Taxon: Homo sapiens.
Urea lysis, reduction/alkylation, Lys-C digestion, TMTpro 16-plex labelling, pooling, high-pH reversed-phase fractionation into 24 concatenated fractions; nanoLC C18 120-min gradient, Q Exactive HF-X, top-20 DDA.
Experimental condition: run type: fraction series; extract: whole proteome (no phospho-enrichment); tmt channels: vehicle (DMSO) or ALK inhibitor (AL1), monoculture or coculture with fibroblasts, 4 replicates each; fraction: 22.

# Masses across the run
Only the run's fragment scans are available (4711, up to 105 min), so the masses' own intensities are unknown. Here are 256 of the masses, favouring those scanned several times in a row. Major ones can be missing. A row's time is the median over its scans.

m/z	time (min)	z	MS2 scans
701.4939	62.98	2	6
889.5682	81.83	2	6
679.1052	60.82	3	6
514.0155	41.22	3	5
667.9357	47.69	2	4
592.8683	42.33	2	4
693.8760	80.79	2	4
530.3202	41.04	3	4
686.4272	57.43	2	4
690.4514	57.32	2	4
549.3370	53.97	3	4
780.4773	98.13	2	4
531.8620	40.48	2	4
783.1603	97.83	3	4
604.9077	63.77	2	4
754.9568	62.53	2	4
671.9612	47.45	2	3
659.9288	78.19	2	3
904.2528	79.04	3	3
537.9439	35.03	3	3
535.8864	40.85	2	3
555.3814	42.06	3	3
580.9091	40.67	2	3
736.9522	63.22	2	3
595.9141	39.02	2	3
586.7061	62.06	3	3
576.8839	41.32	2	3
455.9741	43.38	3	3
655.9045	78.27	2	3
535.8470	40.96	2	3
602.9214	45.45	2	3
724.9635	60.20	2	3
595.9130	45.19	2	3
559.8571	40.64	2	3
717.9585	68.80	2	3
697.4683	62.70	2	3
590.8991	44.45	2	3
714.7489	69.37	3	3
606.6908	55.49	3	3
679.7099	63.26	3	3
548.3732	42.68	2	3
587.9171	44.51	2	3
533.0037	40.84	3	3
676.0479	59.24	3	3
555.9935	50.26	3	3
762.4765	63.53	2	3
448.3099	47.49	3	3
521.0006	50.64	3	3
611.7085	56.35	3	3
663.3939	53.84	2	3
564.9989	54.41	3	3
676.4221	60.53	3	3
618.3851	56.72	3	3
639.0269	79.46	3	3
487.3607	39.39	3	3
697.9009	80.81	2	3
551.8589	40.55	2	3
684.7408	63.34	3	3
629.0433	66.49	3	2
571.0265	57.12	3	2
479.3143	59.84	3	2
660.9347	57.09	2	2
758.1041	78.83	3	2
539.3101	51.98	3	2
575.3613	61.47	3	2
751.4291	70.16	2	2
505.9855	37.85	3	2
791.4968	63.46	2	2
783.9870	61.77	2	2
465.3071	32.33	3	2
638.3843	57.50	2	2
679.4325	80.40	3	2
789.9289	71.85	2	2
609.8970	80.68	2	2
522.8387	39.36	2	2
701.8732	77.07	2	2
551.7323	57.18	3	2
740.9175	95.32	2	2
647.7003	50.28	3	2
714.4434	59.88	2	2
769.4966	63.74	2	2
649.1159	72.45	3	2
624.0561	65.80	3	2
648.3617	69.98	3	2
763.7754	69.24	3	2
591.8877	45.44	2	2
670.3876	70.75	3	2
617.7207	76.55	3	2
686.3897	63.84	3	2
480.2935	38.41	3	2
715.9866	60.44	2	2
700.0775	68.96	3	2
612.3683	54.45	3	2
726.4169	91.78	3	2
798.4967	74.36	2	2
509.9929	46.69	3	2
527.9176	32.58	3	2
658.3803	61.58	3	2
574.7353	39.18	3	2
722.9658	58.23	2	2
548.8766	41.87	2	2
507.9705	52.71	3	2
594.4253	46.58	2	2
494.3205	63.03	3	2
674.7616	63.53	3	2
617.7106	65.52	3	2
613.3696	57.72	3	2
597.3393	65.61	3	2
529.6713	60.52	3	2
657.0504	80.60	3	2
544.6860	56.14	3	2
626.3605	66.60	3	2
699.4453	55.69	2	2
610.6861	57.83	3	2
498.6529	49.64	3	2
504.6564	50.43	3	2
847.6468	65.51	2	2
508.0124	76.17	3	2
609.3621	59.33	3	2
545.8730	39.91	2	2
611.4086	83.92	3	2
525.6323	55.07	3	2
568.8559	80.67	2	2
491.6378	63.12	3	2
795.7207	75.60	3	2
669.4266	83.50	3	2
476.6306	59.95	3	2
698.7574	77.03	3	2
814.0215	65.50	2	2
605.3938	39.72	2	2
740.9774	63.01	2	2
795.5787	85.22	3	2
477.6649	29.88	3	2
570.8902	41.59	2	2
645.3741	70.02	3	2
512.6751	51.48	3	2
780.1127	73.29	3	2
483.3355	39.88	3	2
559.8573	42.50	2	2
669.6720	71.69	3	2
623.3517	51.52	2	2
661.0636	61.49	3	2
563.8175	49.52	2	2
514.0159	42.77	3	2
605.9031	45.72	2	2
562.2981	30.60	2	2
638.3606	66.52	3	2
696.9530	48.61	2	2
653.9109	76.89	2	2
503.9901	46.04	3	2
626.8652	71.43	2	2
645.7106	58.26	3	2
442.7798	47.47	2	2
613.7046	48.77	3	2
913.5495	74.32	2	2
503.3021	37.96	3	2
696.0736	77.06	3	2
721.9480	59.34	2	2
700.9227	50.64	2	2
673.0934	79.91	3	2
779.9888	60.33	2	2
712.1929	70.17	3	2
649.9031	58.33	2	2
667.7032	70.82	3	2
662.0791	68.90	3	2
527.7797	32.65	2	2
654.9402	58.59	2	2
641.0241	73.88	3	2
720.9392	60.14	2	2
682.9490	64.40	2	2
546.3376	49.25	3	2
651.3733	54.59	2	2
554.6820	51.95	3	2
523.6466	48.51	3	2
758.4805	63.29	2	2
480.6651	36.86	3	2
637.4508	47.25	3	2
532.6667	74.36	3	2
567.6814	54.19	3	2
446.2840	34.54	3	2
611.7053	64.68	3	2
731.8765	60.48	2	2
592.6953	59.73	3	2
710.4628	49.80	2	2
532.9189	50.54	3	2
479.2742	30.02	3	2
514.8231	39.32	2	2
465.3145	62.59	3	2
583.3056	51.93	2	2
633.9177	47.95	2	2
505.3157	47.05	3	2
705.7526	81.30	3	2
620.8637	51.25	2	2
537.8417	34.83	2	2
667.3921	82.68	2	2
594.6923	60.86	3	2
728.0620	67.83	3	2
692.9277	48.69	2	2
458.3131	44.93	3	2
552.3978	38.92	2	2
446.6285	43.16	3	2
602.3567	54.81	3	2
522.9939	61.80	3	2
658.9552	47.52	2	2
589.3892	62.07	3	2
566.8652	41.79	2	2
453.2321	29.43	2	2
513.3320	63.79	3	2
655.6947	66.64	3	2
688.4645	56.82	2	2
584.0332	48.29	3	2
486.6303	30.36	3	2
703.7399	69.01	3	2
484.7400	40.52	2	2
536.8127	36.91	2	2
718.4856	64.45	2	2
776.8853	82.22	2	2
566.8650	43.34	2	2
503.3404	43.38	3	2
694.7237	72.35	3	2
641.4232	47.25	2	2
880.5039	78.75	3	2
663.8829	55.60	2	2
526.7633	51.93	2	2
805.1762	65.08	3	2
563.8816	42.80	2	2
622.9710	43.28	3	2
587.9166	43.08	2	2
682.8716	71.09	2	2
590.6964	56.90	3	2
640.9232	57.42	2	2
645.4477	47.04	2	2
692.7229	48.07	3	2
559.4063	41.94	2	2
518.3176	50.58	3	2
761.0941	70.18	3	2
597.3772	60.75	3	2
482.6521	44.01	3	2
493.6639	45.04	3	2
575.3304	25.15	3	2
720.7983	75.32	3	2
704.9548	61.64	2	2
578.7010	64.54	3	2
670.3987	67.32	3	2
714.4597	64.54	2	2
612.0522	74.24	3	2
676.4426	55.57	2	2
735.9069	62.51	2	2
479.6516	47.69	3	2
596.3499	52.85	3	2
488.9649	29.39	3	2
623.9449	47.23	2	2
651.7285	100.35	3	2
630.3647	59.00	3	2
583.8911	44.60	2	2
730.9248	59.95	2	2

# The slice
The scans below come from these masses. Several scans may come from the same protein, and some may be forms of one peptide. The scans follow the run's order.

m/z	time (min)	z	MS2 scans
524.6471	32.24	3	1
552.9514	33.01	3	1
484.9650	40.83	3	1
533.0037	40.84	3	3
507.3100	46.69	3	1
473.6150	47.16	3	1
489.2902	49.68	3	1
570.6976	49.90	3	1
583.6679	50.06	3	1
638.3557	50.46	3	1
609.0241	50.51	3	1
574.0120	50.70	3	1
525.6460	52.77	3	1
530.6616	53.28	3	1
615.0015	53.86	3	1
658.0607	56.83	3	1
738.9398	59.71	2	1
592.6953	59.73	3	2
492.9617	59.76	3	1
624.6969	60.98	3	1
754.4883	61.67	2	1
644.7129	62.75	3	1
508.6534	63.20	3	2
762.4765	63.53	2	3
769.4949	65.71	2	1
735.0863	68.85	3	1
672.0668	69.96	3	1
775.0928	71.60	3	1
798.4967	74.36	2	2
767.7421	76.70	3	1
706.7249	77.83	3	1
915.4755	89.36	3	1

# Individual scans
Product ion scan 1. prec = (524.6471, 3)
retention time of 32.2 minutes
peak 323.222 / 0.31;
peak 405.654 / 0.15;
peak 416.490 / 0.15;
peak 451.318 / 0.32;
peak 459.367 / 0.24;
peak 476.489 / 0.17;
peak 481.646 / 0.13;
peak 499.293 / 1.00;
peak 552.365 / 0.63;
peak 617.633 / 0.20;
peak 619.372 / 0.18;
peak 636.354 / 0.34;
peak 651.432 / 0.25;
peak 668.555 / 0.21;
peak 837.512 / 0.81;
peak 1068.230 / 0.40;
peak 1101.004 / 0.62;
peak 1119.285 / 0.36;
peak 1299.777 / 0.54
Candidates, best first:
#1 [TMTpro]-GHHVWVTK[TMTpro], probability 0.99
Source protein: Large ribosomal subunit protein mL46 (MRPL46, Q9H2W6)
Fragment ions:
451.318: y_1
552.365: y_2
651.432: y_3
837.512: y_4
499.293: b_2
636.354: b_3

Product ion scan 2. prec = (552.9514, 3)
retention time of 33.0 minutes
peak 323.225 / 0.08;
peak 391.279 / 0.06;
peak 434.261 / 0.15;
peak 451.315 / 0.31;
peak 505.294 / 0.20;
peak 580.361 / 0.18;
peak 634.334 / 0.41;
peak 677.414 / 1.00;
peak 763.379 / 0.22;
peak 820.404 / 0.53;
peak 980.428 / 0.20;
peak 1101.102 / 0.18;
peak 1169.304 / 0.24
Candidates, best first:
#1 [TMTpro]-EAEEGC[Carbamidomethyl]PEK[TMTpro], probability 0.99
Source protein: 17S U2 SnRNP complex component HTATSF1 (HTATSF1, O43719)
Fragment ions:
451.315: y_1
580.361: y_2
677.414: y_3
434.261: b_1
505.294: b_2
634.334: b_3
763.379: b_4
820.404: b_5
980.428: b_6

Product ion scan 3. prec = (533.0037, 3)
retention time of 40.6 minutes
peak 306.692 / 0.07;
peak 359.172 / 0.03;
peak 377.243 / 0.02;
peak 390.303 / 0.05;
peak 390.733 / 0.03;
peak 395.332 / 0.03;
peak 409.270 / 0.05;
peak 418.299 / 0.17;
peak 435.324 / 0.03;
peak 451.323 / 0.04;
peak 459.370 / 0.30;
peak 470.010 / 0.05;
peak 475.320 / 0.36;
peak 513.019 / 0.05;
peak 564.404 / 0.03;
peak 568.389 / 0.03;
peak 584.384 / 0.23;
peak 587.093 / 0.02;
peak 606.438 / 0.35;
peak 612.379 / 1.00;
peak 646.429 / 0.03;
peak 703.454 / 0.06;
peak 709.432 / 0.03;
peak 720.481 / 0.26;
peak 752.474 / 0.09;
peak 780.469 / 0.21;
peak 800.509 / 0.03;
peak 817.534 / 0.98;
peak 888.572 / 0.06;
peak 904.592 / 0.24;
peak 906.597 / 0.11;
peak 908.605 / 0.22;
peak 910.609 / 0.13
Candidates, best first: unidentified

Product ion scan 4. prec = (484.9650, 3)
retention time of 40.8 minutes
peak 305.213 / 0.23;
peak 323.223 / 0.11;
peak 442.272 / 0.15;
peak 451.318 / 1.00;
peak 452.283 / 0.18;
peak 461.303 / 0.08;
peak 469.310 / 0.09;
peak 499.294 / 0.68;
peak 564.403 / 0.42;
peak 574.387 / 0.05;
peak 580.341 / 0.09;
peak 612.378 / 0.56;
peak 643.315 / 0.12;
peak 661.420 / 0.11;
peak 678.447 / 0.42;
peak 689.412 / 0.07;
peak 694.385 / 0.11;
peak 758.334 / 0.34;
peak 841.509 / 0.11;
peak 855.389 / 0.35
Candidates, best first:
#1 [TMTpro]-HGLYNLK[TMTpro], probability 0.99
Source protein: Insulin-like growth factor-binding protein 2 (IGFBP2, P18065)
Fragment ions:
451.318: y_1
564.403: y_2
678.447: y_3
841.509: y_4
442.272: b_1
499.294: b_2
612.378: b_3
661.420: y_3-NH3
305.213: whole tag

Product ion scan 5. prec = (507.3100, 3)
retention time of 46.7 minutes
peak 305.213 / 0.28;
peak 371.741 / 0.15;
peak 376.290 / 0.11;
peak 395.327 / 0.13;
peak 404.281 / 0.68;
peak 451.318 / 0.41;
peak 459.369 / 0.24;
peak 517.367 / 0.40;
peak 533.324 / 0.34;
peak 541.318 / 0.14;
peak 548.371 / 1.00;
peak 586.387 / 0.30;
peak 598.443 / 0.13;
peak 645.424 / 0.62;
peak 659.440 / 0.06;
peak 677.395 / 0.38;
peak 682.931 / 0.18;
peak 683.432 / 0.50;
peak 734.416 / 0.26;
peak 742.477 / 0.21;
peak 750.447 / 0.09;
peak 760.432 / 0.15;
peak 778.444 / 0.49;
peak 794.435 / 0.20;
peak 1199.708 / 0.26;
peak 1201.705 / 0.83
Candidates, best first:
#1 [TMTpro]-VLC[Carbamidomethyl]TPPPK[TMTpro], probability 0.99
Source protein: Membrane cofactor protein (CD46, P15529)
Fragment ions:
451.318: y_1
548.371: y_2
645.424: y_3
742.477: y_4
371.741: y_4^2
404.281: b_1
517.367: b_2
677.395: b_3
778.444: b_4
760.432: b_4-H2O
376.290: a_1
750.447: a_4
305.213: whole tag

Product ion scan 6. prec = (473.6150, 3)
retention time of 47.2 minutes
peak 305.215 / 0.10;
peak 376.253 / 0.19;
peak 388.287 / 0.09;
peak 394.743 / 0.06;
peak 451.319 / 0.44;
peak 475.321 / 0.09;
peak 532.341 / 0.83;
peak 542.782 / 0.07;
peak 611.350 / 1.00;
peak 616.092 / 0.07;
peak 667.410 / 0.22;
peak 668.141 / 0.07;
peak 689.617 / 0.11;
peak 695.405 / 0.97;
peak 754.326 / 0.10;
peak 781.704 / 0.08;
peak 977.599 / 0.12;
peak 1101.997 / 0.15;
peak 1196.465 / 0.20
Candidates, best first:
#1 [TMTpro]-AVGYIC[Carbamidomethyl]K[TMTpro], probability 0.99
Source protein: N-acylneuraminate cytidylyltransferase (CMAS, Q8NFW8)
Fragment ions:
451.319: y_1
611.350: y_2
376.253: b_1
475.321: b_2
532.341: b_3
695.405: b_4
667.410: a_4
305.215: whole tag

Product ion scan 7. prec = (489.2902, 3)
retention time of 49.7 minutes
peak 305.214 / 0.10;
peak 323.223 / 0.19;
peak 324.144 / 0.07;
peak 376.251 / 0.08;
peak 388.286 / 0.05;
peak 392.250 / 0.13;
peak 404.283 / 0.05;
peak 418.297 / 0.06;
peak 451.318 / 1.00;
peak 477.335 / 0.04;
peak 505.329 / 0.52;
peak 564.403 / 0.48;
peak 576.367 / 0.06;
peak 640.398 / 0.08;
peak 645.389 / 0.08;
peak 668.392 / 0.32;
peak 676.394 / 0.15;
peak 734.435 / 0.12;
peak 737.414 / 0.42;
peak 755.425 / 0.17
Candidates, best first:
#1 [TMTpro]-SLYSM[Oxidation]IK[TMTpro], probability 0.99
Source protein: Annexin A5 (ANXA5, P08758) (or a close relative)
Fragment ions:
451.318: y_1
564.403: y_2
505.329: b_2
668.392: b_3
755.425: b_4
737.414: b_4-H2O
477.335: a_2
640.398: a_3
305.214: whole tag

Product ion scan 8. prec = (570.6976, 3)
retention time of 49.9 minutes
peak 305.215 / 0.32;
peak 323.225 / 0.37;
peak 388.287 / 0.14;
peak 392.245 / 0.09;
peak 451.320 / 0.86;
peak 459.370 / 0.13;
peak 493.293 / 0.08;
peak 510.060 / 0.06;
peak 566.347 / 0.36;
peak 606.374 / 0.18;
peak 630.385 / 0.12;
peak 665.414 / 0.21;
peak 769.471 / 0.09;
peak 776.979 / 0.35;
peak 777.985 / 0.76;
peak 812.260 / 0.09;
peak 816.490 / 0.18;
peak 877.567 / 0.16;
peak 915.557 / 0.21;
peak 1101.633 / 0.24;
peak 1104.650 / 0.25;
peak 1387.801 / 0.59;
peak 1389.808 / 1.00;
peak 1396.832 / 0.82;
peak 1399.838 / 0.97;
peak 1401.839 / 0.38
Candidates, best first:
#1 [TMTpro]-STLARVIVDK[TMTpro], probability 0.99
Source protein: 2',3'-cyclic-nucleotide 3'-phosphodiesterase (CNP, P09543)
Fragment ions:
451.320: y_1
566.347: y_2
665.414: y_3
877.567: y_5
392.245: b_1
493.293: b_2
606.374: b_3
630.385: b_9^2
816.490: b_5-NH3
915.557: b_6-NH3
305.215: whole tag

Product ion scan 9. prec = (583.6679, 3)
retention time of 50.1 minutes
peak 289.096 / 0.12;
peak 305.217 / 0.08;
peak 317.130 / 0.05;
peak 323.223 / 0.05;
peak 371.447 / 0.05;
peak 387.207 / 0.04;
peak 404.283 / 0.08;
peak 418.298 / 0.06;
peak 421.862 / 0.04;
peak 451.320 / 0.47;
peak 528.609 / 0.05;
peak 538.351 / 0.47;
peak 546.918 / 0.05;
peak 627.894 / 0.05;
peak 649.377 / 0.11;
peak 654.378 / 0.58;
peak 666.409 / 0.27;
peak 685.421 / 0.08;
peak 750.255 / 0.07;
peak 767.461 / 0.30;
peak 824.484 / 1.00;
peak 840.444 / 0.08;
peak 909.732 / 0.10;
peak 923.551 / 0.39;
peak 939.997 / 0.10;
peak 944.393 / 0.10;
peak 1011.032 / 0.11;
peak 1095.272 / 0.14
Candidates, best first:
#1 [TMTpro]-VSYIGVC[Carbamidomethyl]QSK[TMTpro], probability 0.99
Source protein: OCIA domain-containing protein 2 (OCIAD2, Q56VL3)
Fragment ions:
451.320: y_1
538.351: y_2
666.409: y_3
404.283: b_1
654.378: b_3
767.461: b_4
824.484: b_5
923.551: b_6
649.377: y_3-NH3
289.096: internal-C[Carbamidomethyl]Q
317.130: internal-GVC[Carbamidomethyl]
305.217: whole tag

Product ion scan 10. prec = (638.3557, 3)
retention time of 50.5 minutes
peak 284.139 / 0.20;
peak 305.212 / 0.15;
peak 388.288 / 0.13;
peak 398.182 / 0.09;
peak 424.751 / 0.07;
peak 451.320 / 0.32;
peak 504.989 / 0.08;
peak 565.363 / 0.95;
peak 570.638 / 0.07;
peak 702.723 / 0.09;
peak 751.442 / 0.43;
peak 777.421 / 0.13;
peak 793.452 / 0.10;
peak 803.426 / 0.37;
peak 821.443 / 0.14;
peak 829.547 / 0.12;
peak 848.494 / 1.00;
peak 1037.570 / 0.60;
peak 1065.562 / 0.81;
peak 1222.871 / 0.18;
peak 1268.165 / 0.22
Candidates, best first:
#1 [TMTpro]-RSDGTPFPWNK[TMTpro], probability 0.99
Source protein: Endoplasmic reticulum aminopeptidase 1 (ERAP1, Q9NZ08)
Fragment ions:
451.320: y_1
565.363: y_2
751.442: y_3
848.494: y_4
424.751: y_4^2
821.443: b_5
1065.562: b_7
803.426: b_5-H2O
793.452: a_5
1037.570: a_7
284.139: internal-PW
398.182: internal-PWN
305.212: whole tag

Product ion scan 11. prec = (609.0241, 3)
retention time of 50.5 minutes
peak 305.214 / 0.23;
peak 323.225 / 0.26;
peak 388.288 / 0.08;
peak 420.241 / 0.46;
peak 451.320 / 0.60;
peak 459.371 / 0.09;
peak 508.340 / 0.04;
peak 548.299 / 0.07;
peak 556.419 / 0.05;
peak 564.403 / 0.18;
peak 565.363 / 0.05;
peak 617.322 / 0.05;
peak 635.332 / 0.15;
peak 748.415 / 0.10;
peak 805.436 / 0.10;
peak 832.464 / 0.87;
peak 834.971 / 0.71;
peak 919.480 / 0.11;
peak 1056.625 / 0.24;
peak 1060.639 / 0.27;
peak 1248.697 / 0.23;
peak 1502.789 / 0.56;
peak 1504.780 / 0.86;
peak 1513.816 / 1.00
Candidates, best first:
#1 [TMTpro]-DQSLGNWRIK[TMTpro], probability 0.99
Source protein: Lamin-B2 (LMNB2, Q03252)
Fragment ions:
451.320: y_1
564.403: y_2
420.241: b_1
548.299: b_2
635.332: b_3
748.415: b_4
805.436: b_5
919.480: b_6
617.322: b_3-H2O
305.214: whole tag

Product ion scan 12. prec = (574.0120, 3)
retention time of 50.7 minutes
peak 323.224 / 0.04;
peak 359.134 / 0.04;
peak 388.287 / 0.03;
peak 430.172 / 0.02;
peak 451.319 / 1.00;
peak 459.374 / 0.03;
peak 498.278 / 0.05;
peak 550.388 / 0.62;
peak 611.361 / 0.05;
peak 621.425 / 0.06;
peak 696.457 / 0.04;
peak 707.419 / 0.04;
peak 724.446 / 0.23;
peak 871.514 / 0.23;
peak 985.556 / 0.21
Candidates, best first:
#1 NNLRILFNNAVK[TMTpro], probability 0.99
Source protein: Asparagine synthetase [glutamine-hydrolyzing] (ASNS, P08243)
Fragment ions:
451.319: y_1
550.388: y_2
621.425: y_3
498.278: b_4
611.361: b_5
724.446: b_6
871.514: b_7
985.556: b_8
707.419: b_6-NH3

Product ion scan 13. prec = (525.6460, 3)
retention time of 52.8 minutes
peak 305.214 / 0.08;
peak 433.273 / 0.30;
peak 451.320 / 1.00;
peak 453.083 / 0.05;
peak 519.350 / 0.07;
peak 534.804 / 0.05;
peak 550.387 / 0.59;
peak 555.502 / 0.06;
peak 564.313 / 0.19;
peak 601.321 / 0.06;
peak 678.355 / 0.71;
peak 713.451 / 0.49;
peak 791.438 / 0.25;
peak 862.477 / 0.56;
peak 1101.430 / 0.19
Candidates, best first:
#1 [TMTpro]-QMNLAYVK[TMTpro], probability 0.99
Source protein: Glycerol-3-phosphate dehydrogenase, mitochondrial (GPD2, P43304)
Fragment ions:
451.320: y_1
550.387: y_2
713.451: y_3
433.273: b_1
564.313: b_2
678.355: b_3
791.438: b_4
862.477: b_5
305.214: whole tag

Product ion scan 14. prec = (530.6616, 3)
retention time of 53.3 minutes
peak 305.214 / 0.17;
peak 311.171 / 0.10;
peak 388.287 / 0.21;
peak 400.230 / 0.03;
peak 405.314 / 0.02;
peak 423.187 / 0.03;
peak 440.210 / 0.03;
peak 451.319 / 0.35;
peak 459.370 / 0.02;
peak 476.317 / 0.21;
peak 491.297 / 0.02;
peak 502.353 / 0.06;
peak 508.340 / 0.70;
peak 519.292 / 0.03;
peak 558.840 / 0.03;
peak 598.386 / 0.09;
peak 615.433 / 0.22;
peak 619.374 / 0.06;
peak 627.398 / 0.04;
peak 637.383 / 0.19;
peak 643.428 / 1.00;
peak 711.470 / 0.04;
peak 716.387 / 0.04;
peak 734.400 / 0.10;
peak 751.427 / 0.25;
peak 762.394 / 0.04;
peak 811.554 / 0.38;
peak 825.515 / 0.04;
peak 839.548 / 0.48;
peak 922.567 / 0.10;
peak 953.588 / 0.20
Candidates, best first:
#1 LRFILPVNEGK[TMTpro], probability 0.99
Source protein: Ribosome maturation protein SBDS (SBDS, Q9Y3A5)
Fragment ions:
451.319: y_1
508.340: y_2
637.383: y_3
751.427: y_4
643.428: b_5
839.548: b_7
953.588: b_8
619.374: y_3-H2O
734.400: y_4-NH3
400.230: b_3-NH3
615.433: a_5
811.554: a_7
311.171: internal-PVN
440.210: internal-PVNE
305.214: whole tag

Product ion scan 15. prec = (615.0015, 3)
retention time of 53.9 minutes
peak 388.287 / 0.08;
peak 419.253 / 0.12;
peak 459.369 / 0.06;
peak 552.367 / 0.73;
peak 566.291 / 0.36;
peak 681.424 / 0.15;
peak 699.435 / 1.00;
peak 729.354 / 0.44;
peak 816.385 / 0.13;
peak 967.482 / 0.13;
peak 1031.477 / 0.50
Candidates, best first:
#1 [TMTpro]-NM[Oxidation]YSTNIFTK[TMTpro], probability 0.99
Source protein: Arylsulfatase B (ARSB, P15848)
Fragment ions:
552.367: y_2
699.435: y_3
419.253: b_1
566.291: b_2
729.354: b_3
816.385: b_4
1031.477: b_6
681.424: y_3-H2O
967.482: b_6-CH4SO

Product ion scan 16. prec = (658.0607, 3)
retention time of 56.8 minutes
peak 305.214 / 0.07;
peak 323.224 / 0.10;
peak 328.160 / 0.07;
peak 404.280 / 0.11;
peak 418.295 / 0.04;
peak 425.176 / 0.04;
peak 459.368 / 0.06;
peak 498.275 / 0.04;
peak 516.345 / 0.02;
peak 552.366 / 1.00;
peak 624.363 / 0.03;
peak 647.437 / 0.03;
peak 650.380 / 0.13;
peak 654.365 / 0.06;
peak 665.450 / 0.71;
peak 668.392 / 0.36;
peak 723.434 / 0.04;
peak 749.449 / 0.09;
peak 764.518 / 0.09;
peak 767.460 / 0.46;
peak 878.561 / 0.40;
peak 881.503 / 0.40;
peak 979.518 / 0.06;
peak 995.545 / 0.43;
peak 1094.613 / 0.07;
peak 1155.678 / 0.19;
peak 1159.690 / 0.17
Candidates, best first:
#1 [TMTpro]-VYTVNNVNVITK[TMTpro], probability 0.99
Source protein: Ankyrin repeat domain-containing protein 13A (ANKRD13A, Q8IZ07)
Fragment ions:
552.366: y_2
665.450: y_3
764.518: y_4
878.561: y_5
404.280: b_1
668.392: b_3
767.460: b_4
881.503: b_5
995.545: b_6
1094.613: b_7
647.437: y_3-H2O
650.380: b_3-H2O
749.449: b_4-H2O
328.160: internal-VNN
305.214: whole tag

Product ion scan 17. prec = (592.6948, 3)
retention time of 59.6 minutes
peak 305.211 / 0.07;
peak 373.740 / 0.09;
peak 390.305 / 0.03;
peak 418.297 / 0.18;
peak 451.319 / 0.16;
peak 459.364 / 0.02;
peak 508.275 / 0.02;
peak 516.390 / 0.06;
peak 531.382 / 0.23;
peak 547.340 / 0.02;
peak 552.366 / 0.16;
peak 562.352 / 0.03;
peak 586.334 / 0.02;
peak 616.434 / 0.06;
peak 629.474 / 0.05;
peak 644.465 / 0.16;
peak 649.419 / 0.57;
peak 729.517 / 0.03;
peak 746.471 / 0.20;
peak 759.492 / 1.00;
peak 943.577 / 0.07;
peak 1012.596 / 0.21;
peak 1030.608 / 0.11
Candidates, best first:
#1 [TMTpro]-LLLDPSSPPTK[TMTpro], probability 0.99
Source protein: Ragulator complex protein LAMTOR1 (LAMTOR1, Q6IAA8)
Fragment ions:
451.319: y_1
552.366: y_2
649.419: y_3
746.471: y_4
373.740: y_4^2
418.297: b_1
531.382: b_2
644.465: b_3
759.492: b_4
943.577: b_6
1030.608: b_7
1012.596: b_7-H2O
390.305: a_1
305.211: whole tag

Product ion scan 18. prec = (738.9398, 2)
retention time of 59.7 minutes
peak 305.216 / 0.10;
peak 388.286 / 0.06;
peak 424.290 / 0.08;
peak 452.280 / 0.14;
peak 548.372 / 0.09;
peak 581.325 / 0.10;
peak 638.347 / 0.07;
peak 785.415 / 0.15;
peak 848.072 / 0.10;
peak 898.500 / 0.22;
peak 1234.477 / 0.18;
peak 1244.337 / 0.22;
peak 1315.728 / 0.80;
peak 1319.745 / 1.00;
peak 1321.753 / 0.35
Candidates, best first:
#1 [TMTpro]-FEGFIQK[TMTpro], probability 0.98
Source protein: Mitochondrial 10-formyltetrahydrofolate dehydrogenase (ALDH1L2, Q3SY69)
Fragment ions:
452.280: b_1
581.325: b_2
638.347: b_3
785.415: b_4
898.500: b_5
424.290: a_1
305.216: whole tag

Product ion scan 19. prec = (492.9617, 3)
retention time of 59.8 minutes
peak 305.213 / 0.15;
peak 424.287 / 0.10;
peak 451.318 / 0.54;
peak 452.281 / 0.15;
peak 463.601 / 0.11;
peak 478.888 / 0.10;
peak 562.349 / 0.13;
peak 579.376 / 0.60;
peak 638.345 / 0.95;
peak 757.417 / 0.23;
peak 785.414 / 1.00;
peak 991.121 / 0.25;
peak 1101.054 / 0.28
Same neutral mass as scan 18, in a different charge state and at about the same time. Shared peaks include that scan's b_1, b_3 and b_4.
Candidates, best first:
#1 [TMTpro]-FEGFIQK[TMTpro], probability 0.99
Source protein: Mitochondrial 10-formyltetrahydrofolate dehydrogenase (ALDH1L2, Q3SY69)
Fragment ions:
451.318: y_1
579.376: y_2
452.281: b_1
638.345: b_3
785.414: b_4
562.349: y_2-NH3
424.287: a_1
757.417: a_4
305.213: whole tag

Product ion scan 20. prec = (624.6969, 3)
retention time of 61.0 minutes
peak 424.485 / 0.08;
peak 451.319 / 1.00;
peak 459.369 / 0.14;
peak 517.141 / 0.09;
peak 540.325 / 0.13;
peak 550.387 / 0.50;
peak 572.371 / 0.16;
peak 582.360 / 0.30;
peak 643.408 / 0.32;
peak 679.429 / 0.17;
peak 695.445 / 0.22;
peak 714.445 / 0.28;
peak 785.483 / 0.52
Candidates, best first:
#1 [TMTpro]-GPLAAAFSSSEVK[TMTpro], probability 0.99
Source protein: Centromere/kinetochore protein zw10 homolog (ZW10, O43264)
Fragment ions:
451.319: y_1
550.387: y_2
679.429: y_3
572.371: b_3
643.408: b_4
714.445: b_5
785.483: b_6

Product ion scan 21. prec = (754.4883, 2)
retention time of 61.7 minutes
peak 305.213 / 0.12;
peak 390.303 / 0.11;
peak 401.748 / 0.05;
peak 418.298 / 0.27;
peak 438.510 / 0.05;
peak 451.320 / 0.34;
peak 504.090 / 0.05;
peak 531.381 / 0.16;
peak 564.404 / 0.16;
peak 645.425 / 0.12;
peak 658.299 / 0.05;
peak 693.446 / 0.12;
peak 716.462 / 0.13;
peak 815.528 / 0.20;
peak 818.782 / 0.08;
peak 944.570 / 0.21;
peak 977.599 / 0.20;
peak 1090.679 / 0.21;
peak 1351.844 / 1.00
Candidates, best first:
#1 [TMTpro]-LINAVELK[TMTpro], probability 0.99
Source protein: Methionine--tRNA ligase, cytoplasmic (MARS1, P56192)
Fragment ions:
451.320: y_1
564.404: y_2
693.446: y_3
977.599: y_6
1090.679: y_7
418.298: b_1
531.381: b_2
645.425: b_3
716.462: b_4
815.528: b_5
944.570: b_6
390.303: a_1
305.213: whole tag

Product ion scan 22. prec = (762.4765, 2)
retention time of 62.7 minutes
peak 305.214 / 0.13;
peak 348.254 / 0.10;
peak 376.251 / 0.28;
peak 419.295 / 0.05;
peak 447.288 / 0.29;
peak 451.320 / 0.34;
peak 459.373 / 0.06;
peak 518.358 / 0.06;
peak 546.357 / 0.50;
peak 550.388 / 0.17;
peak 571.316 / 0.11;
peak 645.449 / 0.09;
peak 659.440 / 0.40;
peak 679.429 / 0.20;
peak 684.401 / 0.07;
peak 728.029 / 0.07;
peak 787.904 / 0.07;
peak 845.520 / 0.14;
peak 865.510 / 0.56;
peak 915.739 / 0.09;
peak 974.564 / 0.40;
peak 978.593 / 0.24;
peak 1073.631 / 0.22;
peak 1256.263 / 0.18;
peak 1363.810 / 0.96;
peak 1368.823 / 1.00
Candidates, best first:
#1 [TMTpro]-AAVLWEVK[TMTpro], probability 0.99
Source protein: All-trans-retinol dehydrogenase [NAD(+)] ADH1B (ADH1B, P00325)
Fragment ions:
451.320: y_1
550.388: y_2
679.429: y_3
865.510: y_4
978.593: y_5
376.251: b_1
447.288: b_2
546.357: b_3
659.440: b_4
845.520: b_5
974.564: b_6
1073.631: b_7
348.254: a_1
419.295: a_2
518.358: a_3
305.214: whole tag

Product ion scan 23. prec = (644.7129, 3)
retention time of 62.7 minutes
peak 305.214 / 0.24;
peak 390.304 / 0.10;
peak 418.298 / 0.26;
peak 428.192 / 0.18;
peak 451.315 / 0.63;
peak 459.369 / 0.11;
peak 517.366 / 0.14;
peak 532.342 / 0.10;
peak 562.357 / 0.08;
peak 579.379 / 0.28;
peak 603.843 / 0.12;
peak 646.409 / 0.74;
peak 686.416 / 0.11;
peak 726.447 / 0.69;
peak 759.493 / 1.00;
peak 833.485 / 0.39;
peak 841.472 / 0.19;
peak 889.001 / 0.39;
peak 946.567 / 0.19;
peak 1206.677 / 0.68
Candidates, best first:
#1 [TMTpro]-IREFIQDFQK[TMTpro], probability 0.99
Source protein: GTPase-activating protein and VPS9 domain-containing protein 1 (GAPVD1, Q14C86)
Fragment ions:
451.315: y_1
579.379: y_2
726.447: y_3
841.472: y_4
418.298: b_1
1206.677: b_7
603.843: b_7^2
562.357: y_2-NH3
686.416: b_3-NH3
833.485: b_4-NH3
946.567: b_5-NH3
390.304: a_1
305.214: whole tag

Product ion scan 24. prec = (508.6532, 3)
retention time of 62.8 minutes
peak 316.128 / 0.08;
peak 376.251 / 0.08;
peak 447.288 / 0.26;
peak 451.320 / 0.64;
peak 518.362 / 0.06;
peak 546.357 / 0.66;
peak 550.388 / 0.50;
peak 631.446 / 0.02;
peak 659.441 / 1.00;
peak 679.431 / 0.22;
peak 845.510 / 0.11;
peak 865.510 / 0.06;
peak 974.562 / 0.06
Same neutral mass as scan 22, in a different charge state and at about the same time. The peaks in common include that scan's b_2, b_3, b_4, b_6, y_1, y_2, y_3 and y_4.
Candidates, best first:
#1 [TMTpro]-AAVLWEVK[TMTpro], probability 0.99
Source protein: All-trans-retinol dehydrogenase [NAD(+)] ADH1B (ADH1B, P00325)
Fragment ions:
451.320: y_1
550.388: y_2
679.431: y_3
865.510: y_4
376.251: b_1
447.288: b_2
546.357: b_3
659.441: b_4
974.562: b_6
518.362: a_3
631.446: a_4
316.128: internal-WE

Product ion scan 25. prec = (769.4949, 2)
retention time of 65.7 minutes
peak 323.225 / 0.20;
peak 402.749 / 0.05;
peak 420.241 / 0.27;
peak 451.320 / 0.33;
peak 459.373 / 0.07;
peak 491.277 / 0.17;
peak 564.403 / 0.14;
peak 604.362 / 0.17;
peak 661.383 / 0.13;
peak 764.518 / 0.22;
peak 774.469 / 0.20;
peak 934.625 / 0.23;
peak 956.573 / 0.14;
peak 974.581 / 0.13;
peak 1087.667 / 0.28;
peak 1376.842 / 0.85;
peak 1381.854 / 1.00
Candidates, best first:
#1 [TMTpro]-DAIGISLLK[TMTpro], probability 0.99
Source protein: N-acylneuraminate cytidylyltransferase (CMAS, Q8NFW8)
Fragment ions:
451.320: y_1
564.403: y_2
764.518: y_4
934.625: y_6
420.241: b_1
491.277: b_2
604.362: b_3
661.383: b_4
774.469: b_5
974.581: b_7
1087.667: b_8
956.573: b_7-H2O

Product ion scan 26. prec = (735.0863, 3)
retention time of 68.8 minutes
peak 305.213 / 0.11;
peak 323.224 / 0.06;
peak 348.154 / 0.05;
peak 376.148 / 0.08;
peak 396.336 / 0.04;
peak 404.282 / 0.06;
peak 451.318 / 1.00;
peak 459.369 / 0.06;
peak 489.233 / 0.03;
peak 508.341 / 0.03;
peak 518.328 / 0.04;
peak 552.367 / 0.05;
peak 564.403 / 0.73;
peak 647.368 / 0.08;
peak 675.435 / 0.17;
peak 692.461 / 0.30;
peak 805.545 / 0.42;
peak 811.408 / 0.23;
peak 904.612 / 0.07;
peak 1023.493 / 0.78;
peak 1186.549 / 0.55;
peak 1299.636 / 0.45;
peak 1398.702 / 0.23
Candidates, best first:
#1 TTRFASFPDYLVIQIK[TMTpro], probability 0.99
Source protein: Ubiquitin carboxyl-terminal hydrolase 5 (USP5, P45974)
Fragment ions:
451.318: y_1
564.403: y_2
692.461: y_3
805.545: y_4
904.612: y_5
811.408: b_7
1023.493: b_9
1186.549: b_10
1299.636: b_11
1398.702: b_12
675.435: y_3-NH3
376.148: internal-PDY
489.233: internal-PDYL
305.213: whole tag

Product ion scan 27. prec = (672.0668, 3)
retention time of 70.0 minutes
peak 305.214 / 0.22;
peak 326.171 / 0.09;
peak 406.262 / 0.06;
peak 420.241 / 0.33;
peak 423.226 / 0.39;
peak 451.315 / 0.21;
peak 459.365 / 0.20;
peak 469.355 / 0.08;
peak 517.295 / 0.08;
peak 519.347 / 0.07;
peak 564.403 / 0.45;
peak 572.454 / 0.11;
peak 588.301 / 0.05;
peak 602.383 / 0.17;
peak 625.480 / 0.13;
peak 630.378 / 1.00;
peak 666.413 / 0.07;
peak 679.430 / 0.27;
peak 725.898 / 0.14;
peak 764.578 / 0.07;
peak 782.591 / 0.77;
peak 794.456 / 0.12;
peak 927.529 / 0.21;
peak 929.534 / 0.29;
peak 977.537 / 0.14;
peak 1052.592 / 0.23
Candidates, best first:
#1 [TMTpro]-TLFGRDLLDDLK[TMTpro], probability 0.99
Source protein: Annexin A5 (ANXA5, P08758)
Fragment ions:
451.315: y_1
564.403: y_2
679.430: y_3
794.456: y_4
406.262: b_1
519.347: b_2
666.413: b_3
725.898: b_10^2
977.537: b_6-NH3
305.214: whole tag

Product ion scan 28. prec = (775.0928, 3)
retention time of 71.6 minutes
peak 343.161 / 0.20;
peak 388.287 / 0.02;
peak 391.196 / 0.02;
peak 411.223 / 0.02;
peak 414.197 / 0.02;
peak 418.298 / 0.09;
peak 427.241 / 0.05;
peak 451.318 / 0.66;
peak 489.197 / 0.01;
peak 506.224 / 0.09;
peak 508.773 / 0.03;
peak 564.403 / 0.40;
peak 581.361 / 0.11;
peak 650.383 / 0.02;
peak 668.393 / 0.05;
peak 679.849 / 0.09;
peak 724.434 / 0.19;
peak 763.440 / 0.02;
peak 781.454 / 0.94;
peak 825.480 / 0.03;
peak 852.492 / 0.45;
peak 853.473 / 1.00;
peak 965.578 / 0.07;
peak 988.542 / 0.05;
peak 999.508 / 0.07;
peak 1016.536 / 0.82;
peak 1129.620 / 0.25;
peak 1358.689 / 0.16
Candidates, best first:
#1 [TMTpro]-LYSNAYLNDLAGC[Carbamidomethyl]IK[TMTpro], probability 0.99
Source protein: Aldehyde dehydrogenase 1A1 (ALDH1A1, P00352)
Fragment ions:
451.318: y_1
564.403: y_2
724.434: y_3
781.454: y_4
852.492: y_5
965.578: y_6
418.298: b_1
581.361: b_2
668.393: b_3
853.473: b_5
1016.536: b_6
1129.620: b_7
1358.689: b_9
763.440: y_4-H2O
650.383: b_3-H2O
999.508: b_6-NH3
825.480: a_5
988.542: a_6
343.161: internal-LND
391.196: internal-YLN
414.197: internal-NDLA
506.224: internal-YLND

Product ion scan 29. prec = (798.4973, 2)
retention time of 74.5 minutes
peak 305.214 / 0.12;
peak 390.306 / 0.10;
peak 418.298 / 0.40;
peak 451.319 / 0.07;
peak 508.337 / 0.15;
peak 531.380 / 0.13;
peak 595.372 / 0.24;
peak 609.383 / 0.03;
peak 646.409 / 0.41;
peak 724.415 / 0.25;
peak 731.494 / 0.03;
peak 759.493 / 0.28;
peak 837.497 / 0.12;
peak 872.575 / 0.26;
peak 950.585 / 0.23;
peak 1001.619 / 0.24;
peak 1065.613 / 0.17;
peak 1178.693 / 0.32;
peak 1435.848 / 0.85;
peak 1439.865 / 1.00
Candidates, best first:
#1 [TMTpro]-ILDLIESGK[TMTpro], probability 0.99
Source protein: Aldehyde dehydrogenase 1A1 (ALDH1A1, P00352)
Fragment ions:
451.319: y_1
508.337: y_2
595.372: y_3
724.415: y_4
837.497: y_5
950.585: y_6
1065.613: y_7
1178.693: y_8
418.298: b_1
531.380: b_2
646.409: b_3
759.493: b_4
872.575: b_5
1001.619: b_6
390.306: a_1
731.494: a_4
305.214: whole tag

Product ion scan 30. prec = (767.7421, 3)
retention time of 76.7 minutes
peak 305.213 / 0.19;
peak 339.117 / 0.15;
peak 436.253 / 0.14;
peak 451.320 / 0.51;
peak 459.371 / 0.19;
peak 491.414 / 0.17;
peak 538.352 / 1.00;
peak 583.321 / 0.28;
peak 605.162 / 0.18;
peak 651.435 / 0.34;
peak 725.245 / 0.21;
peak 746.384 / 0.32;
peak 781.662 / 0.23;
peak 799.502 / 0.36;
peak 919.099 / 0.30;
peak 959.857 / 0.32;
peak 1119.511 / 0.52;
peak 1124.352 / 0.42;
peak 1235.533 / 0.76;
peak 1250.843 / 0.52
Candidates, best first:
#1 [TMTpro]-MFYGNSDDIGVFLSK[TMTpro], probability 0.99
Source protein: Recombining binding protein suppressor of hairless (RBPJ, Q06330)
Fragment ions:
451.320: y_1
538.352: y_2
651.435: y_3
436.253: b_1
583.321: b_2
746.384: b_3
1119.511: b_7
305.213: whole tag

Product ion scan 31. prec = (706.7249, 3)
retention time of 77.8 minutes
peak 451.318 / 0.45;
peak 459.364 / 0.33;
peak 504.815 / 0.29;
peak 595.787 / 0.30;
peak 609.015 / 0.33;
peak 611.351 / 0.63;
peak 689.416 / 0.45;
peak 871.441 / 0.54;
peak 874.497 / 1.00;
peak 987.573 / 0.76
Candidates, best first:
#1 [TMTpro]-VEGVGQLLFEMC[Carbamidomethyl]K[TMTpro], probability 0.99
Source protein: Small subunit processome component 20 homolog (UTP20, O75691)
Fragment ions:
451.318: y_1
611.351: y_2
871.441: y_4
689.416: b_4
874.497: b_6
987.573: b_7

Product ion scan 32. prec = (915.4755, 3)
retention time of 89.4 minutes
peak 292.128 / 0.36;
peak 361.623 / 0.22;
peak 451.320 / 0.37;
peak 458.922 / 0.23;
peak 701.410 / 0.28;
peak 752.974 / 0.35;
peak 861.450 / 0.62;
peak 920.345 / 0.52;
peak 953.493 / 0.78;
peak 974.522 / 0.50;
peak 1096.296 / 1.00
Candidates, best first:
#1 [TMTpro]-YNLEELYQAVENLC[Carbamidomethyl]SYK[TMTpro], probability 0.90
Source protein: Cullin-4B (CUL4B, Q13620)
Fragment ions:
451.320: y_1
701.410: y_3
861.450: y_4
974.522: y_5
953.493: b_5
292.128: internal-YQ

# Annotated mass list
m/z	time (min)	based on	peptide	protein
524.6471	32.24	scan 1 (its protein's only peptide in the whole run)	[TMTpro]-GHHVWVTK[TMTpro]	MRPL46 (rests on one peptide)
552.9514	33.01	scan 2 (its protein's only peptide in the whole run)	[TMTpro]-EAEEGC[Carbamidomethyl]PEK[TMTpro]	HTATSF1 (rests on one peptide)
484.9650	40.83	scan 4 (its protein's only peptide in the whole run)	[TMTpro]-HGLYNLK[TMTpro]	IGFBP2 (rests on one peptide)
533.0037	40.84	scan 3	unknown	-
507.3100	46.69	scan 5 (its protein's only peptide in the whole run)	[TMTpro]-VLC[Carbamidomethyl]TPPPK[TMTpro]	CD46 (rests on one peptide)
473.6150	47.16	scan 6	[TMTpro]-AVGYIC[Carbamidomethyl]K[TMTpro]	CMAS
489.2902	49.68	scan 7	[TMTpro]-SLYSM[Oxidation]IK[TMTpro]	ANXA5 (or a close relative)
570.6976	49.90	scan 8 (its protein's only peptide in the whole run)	[TMTpro]-STLARVIVDK[TMTpro]	CNP (rests on one peptide)
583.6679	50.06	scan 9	[TMTpro]-VSYIGVC[Carbamidomethyl]QSK[TMTpro]	OCIAD2
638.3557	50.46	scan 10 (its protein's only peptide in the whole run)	[TMTpro]-RSDGTPFPWNK[TMTpro]	ERAP1 (rests on one peptide)
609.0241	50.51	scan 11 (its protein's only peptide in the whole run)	[TMTpro]-DQSLGNWRIK[TMTpro]	LMNB2 (rests on one peptide)
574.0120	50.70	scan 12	NNLRILFNNAVK[TMTpro]	ASNS
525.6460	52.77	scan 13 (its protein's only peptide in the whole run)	[TMTpro]-QMNLAYVK[TMTpro]	GPD2 (rests on one peptide)
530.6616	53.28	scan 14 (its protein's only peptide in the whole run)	LRFILPVNEGK[TMTpro]	SBDS (rests on one peptide)
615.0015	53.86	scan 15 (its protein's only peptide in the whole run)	[TMTpro]-NM[Oxidation]YSTNIFTK[TMTpro]	ARSB (rests on one peptide)
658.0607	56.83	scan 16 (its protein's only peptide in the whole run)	[TMTpro]-VYTVNNVNVITK[TMTpro]	ANKRD13A (rests on one peptide)
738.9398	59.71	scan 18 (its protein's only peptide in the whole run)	[TMTpro]-FEGFIQK[TMTpro]	ALDH1L2 (rests on one peptide)
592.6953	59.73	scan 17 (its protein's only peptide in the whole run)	[TMTpro]-LLLDPSSPPTK[TMTpro]	LAMTOR1 (rests on one peptide)
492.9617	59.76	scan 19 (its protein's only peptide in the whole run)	[TMTpro]-FEGFIQK[TMTpro]	ALDH1L2 (rests on one peptide)
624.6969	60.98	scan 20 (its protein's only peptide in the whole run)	[TMTpro]-GPLAAAFSSSEVK[TMTpro]	ZW10 (rests on one peptide)
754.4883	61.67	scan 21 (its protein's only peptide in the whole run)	[TMTpro]-LINAVELK[TMTpro]	MARS1 (rests on one peptide)
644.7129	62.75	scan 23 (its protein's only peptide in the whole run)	[TMTpro]-IREFIQDFQK[TMTpro]	GAPVD1 (rests on one peptide)
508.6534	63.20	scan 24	[TMTpro]-AAVLWEVK[TMTpro]	ADH1B
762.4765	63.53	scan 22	[TMTpro]-AAVLWEVK[TMTpro]	ADH1B
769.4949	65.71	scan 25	[TMTpro]-DAIGISLLK[TMTpro]	CMAS
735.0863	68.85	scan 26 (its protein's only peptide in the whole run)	TTRFASFPDYLVIQIK[TMTpro]	USP5 (rests on one peptide)
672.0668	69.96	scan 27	[TMTpro]-TLFGRDLLDDLK[TMTpro]	ANXA5
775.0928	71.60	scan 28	[TMTpro]-LYSNAYLNDLAGC[Carbamidomethyl]IK[TMTpro]	ALDH1A1
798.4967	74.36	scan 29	[TMTpro]-ILDLIESGK[TMTpro]	ALDH1A1
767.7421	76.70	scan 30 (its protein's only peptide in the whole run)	[TMTpro]-MFYGNSDDIGVFLSK[TMTpro]	RBPJ (rests on one peptide)
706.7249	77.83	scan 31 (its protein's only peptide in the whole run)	[TMTpro]-VEGVGQLLFEMC[Carbamidomethyl]K[TMTpro]	UTP20 (rests on one peptide)
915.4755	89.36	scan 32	[TMTpro]-YNLEELYQAVENLC[Carbamidomethyl]SYK[TMTpro]	CUL4B

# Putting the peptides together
- Scans 6 and 25: 2 peptides of N-acylneuraminate cytidylyltransferase (CMAS, Q8NFW8). These scans cover residues 307-315 and 400-406 of its 434 residues.
- Scans 7 and 27: 2 peptides of Annexin A5 (ANXA5, P08758). These scans cover residues 59-70 and 295-301 of its 320 residues. 1 of the peptides could also come from a close relative.
- Scans 28 and 29: 2 peptides of Aldehyde dehydrogenase 1A1 (ALDH1A1, P00352). These scans cover residues 114-128 and 354-362 of its 501 residues.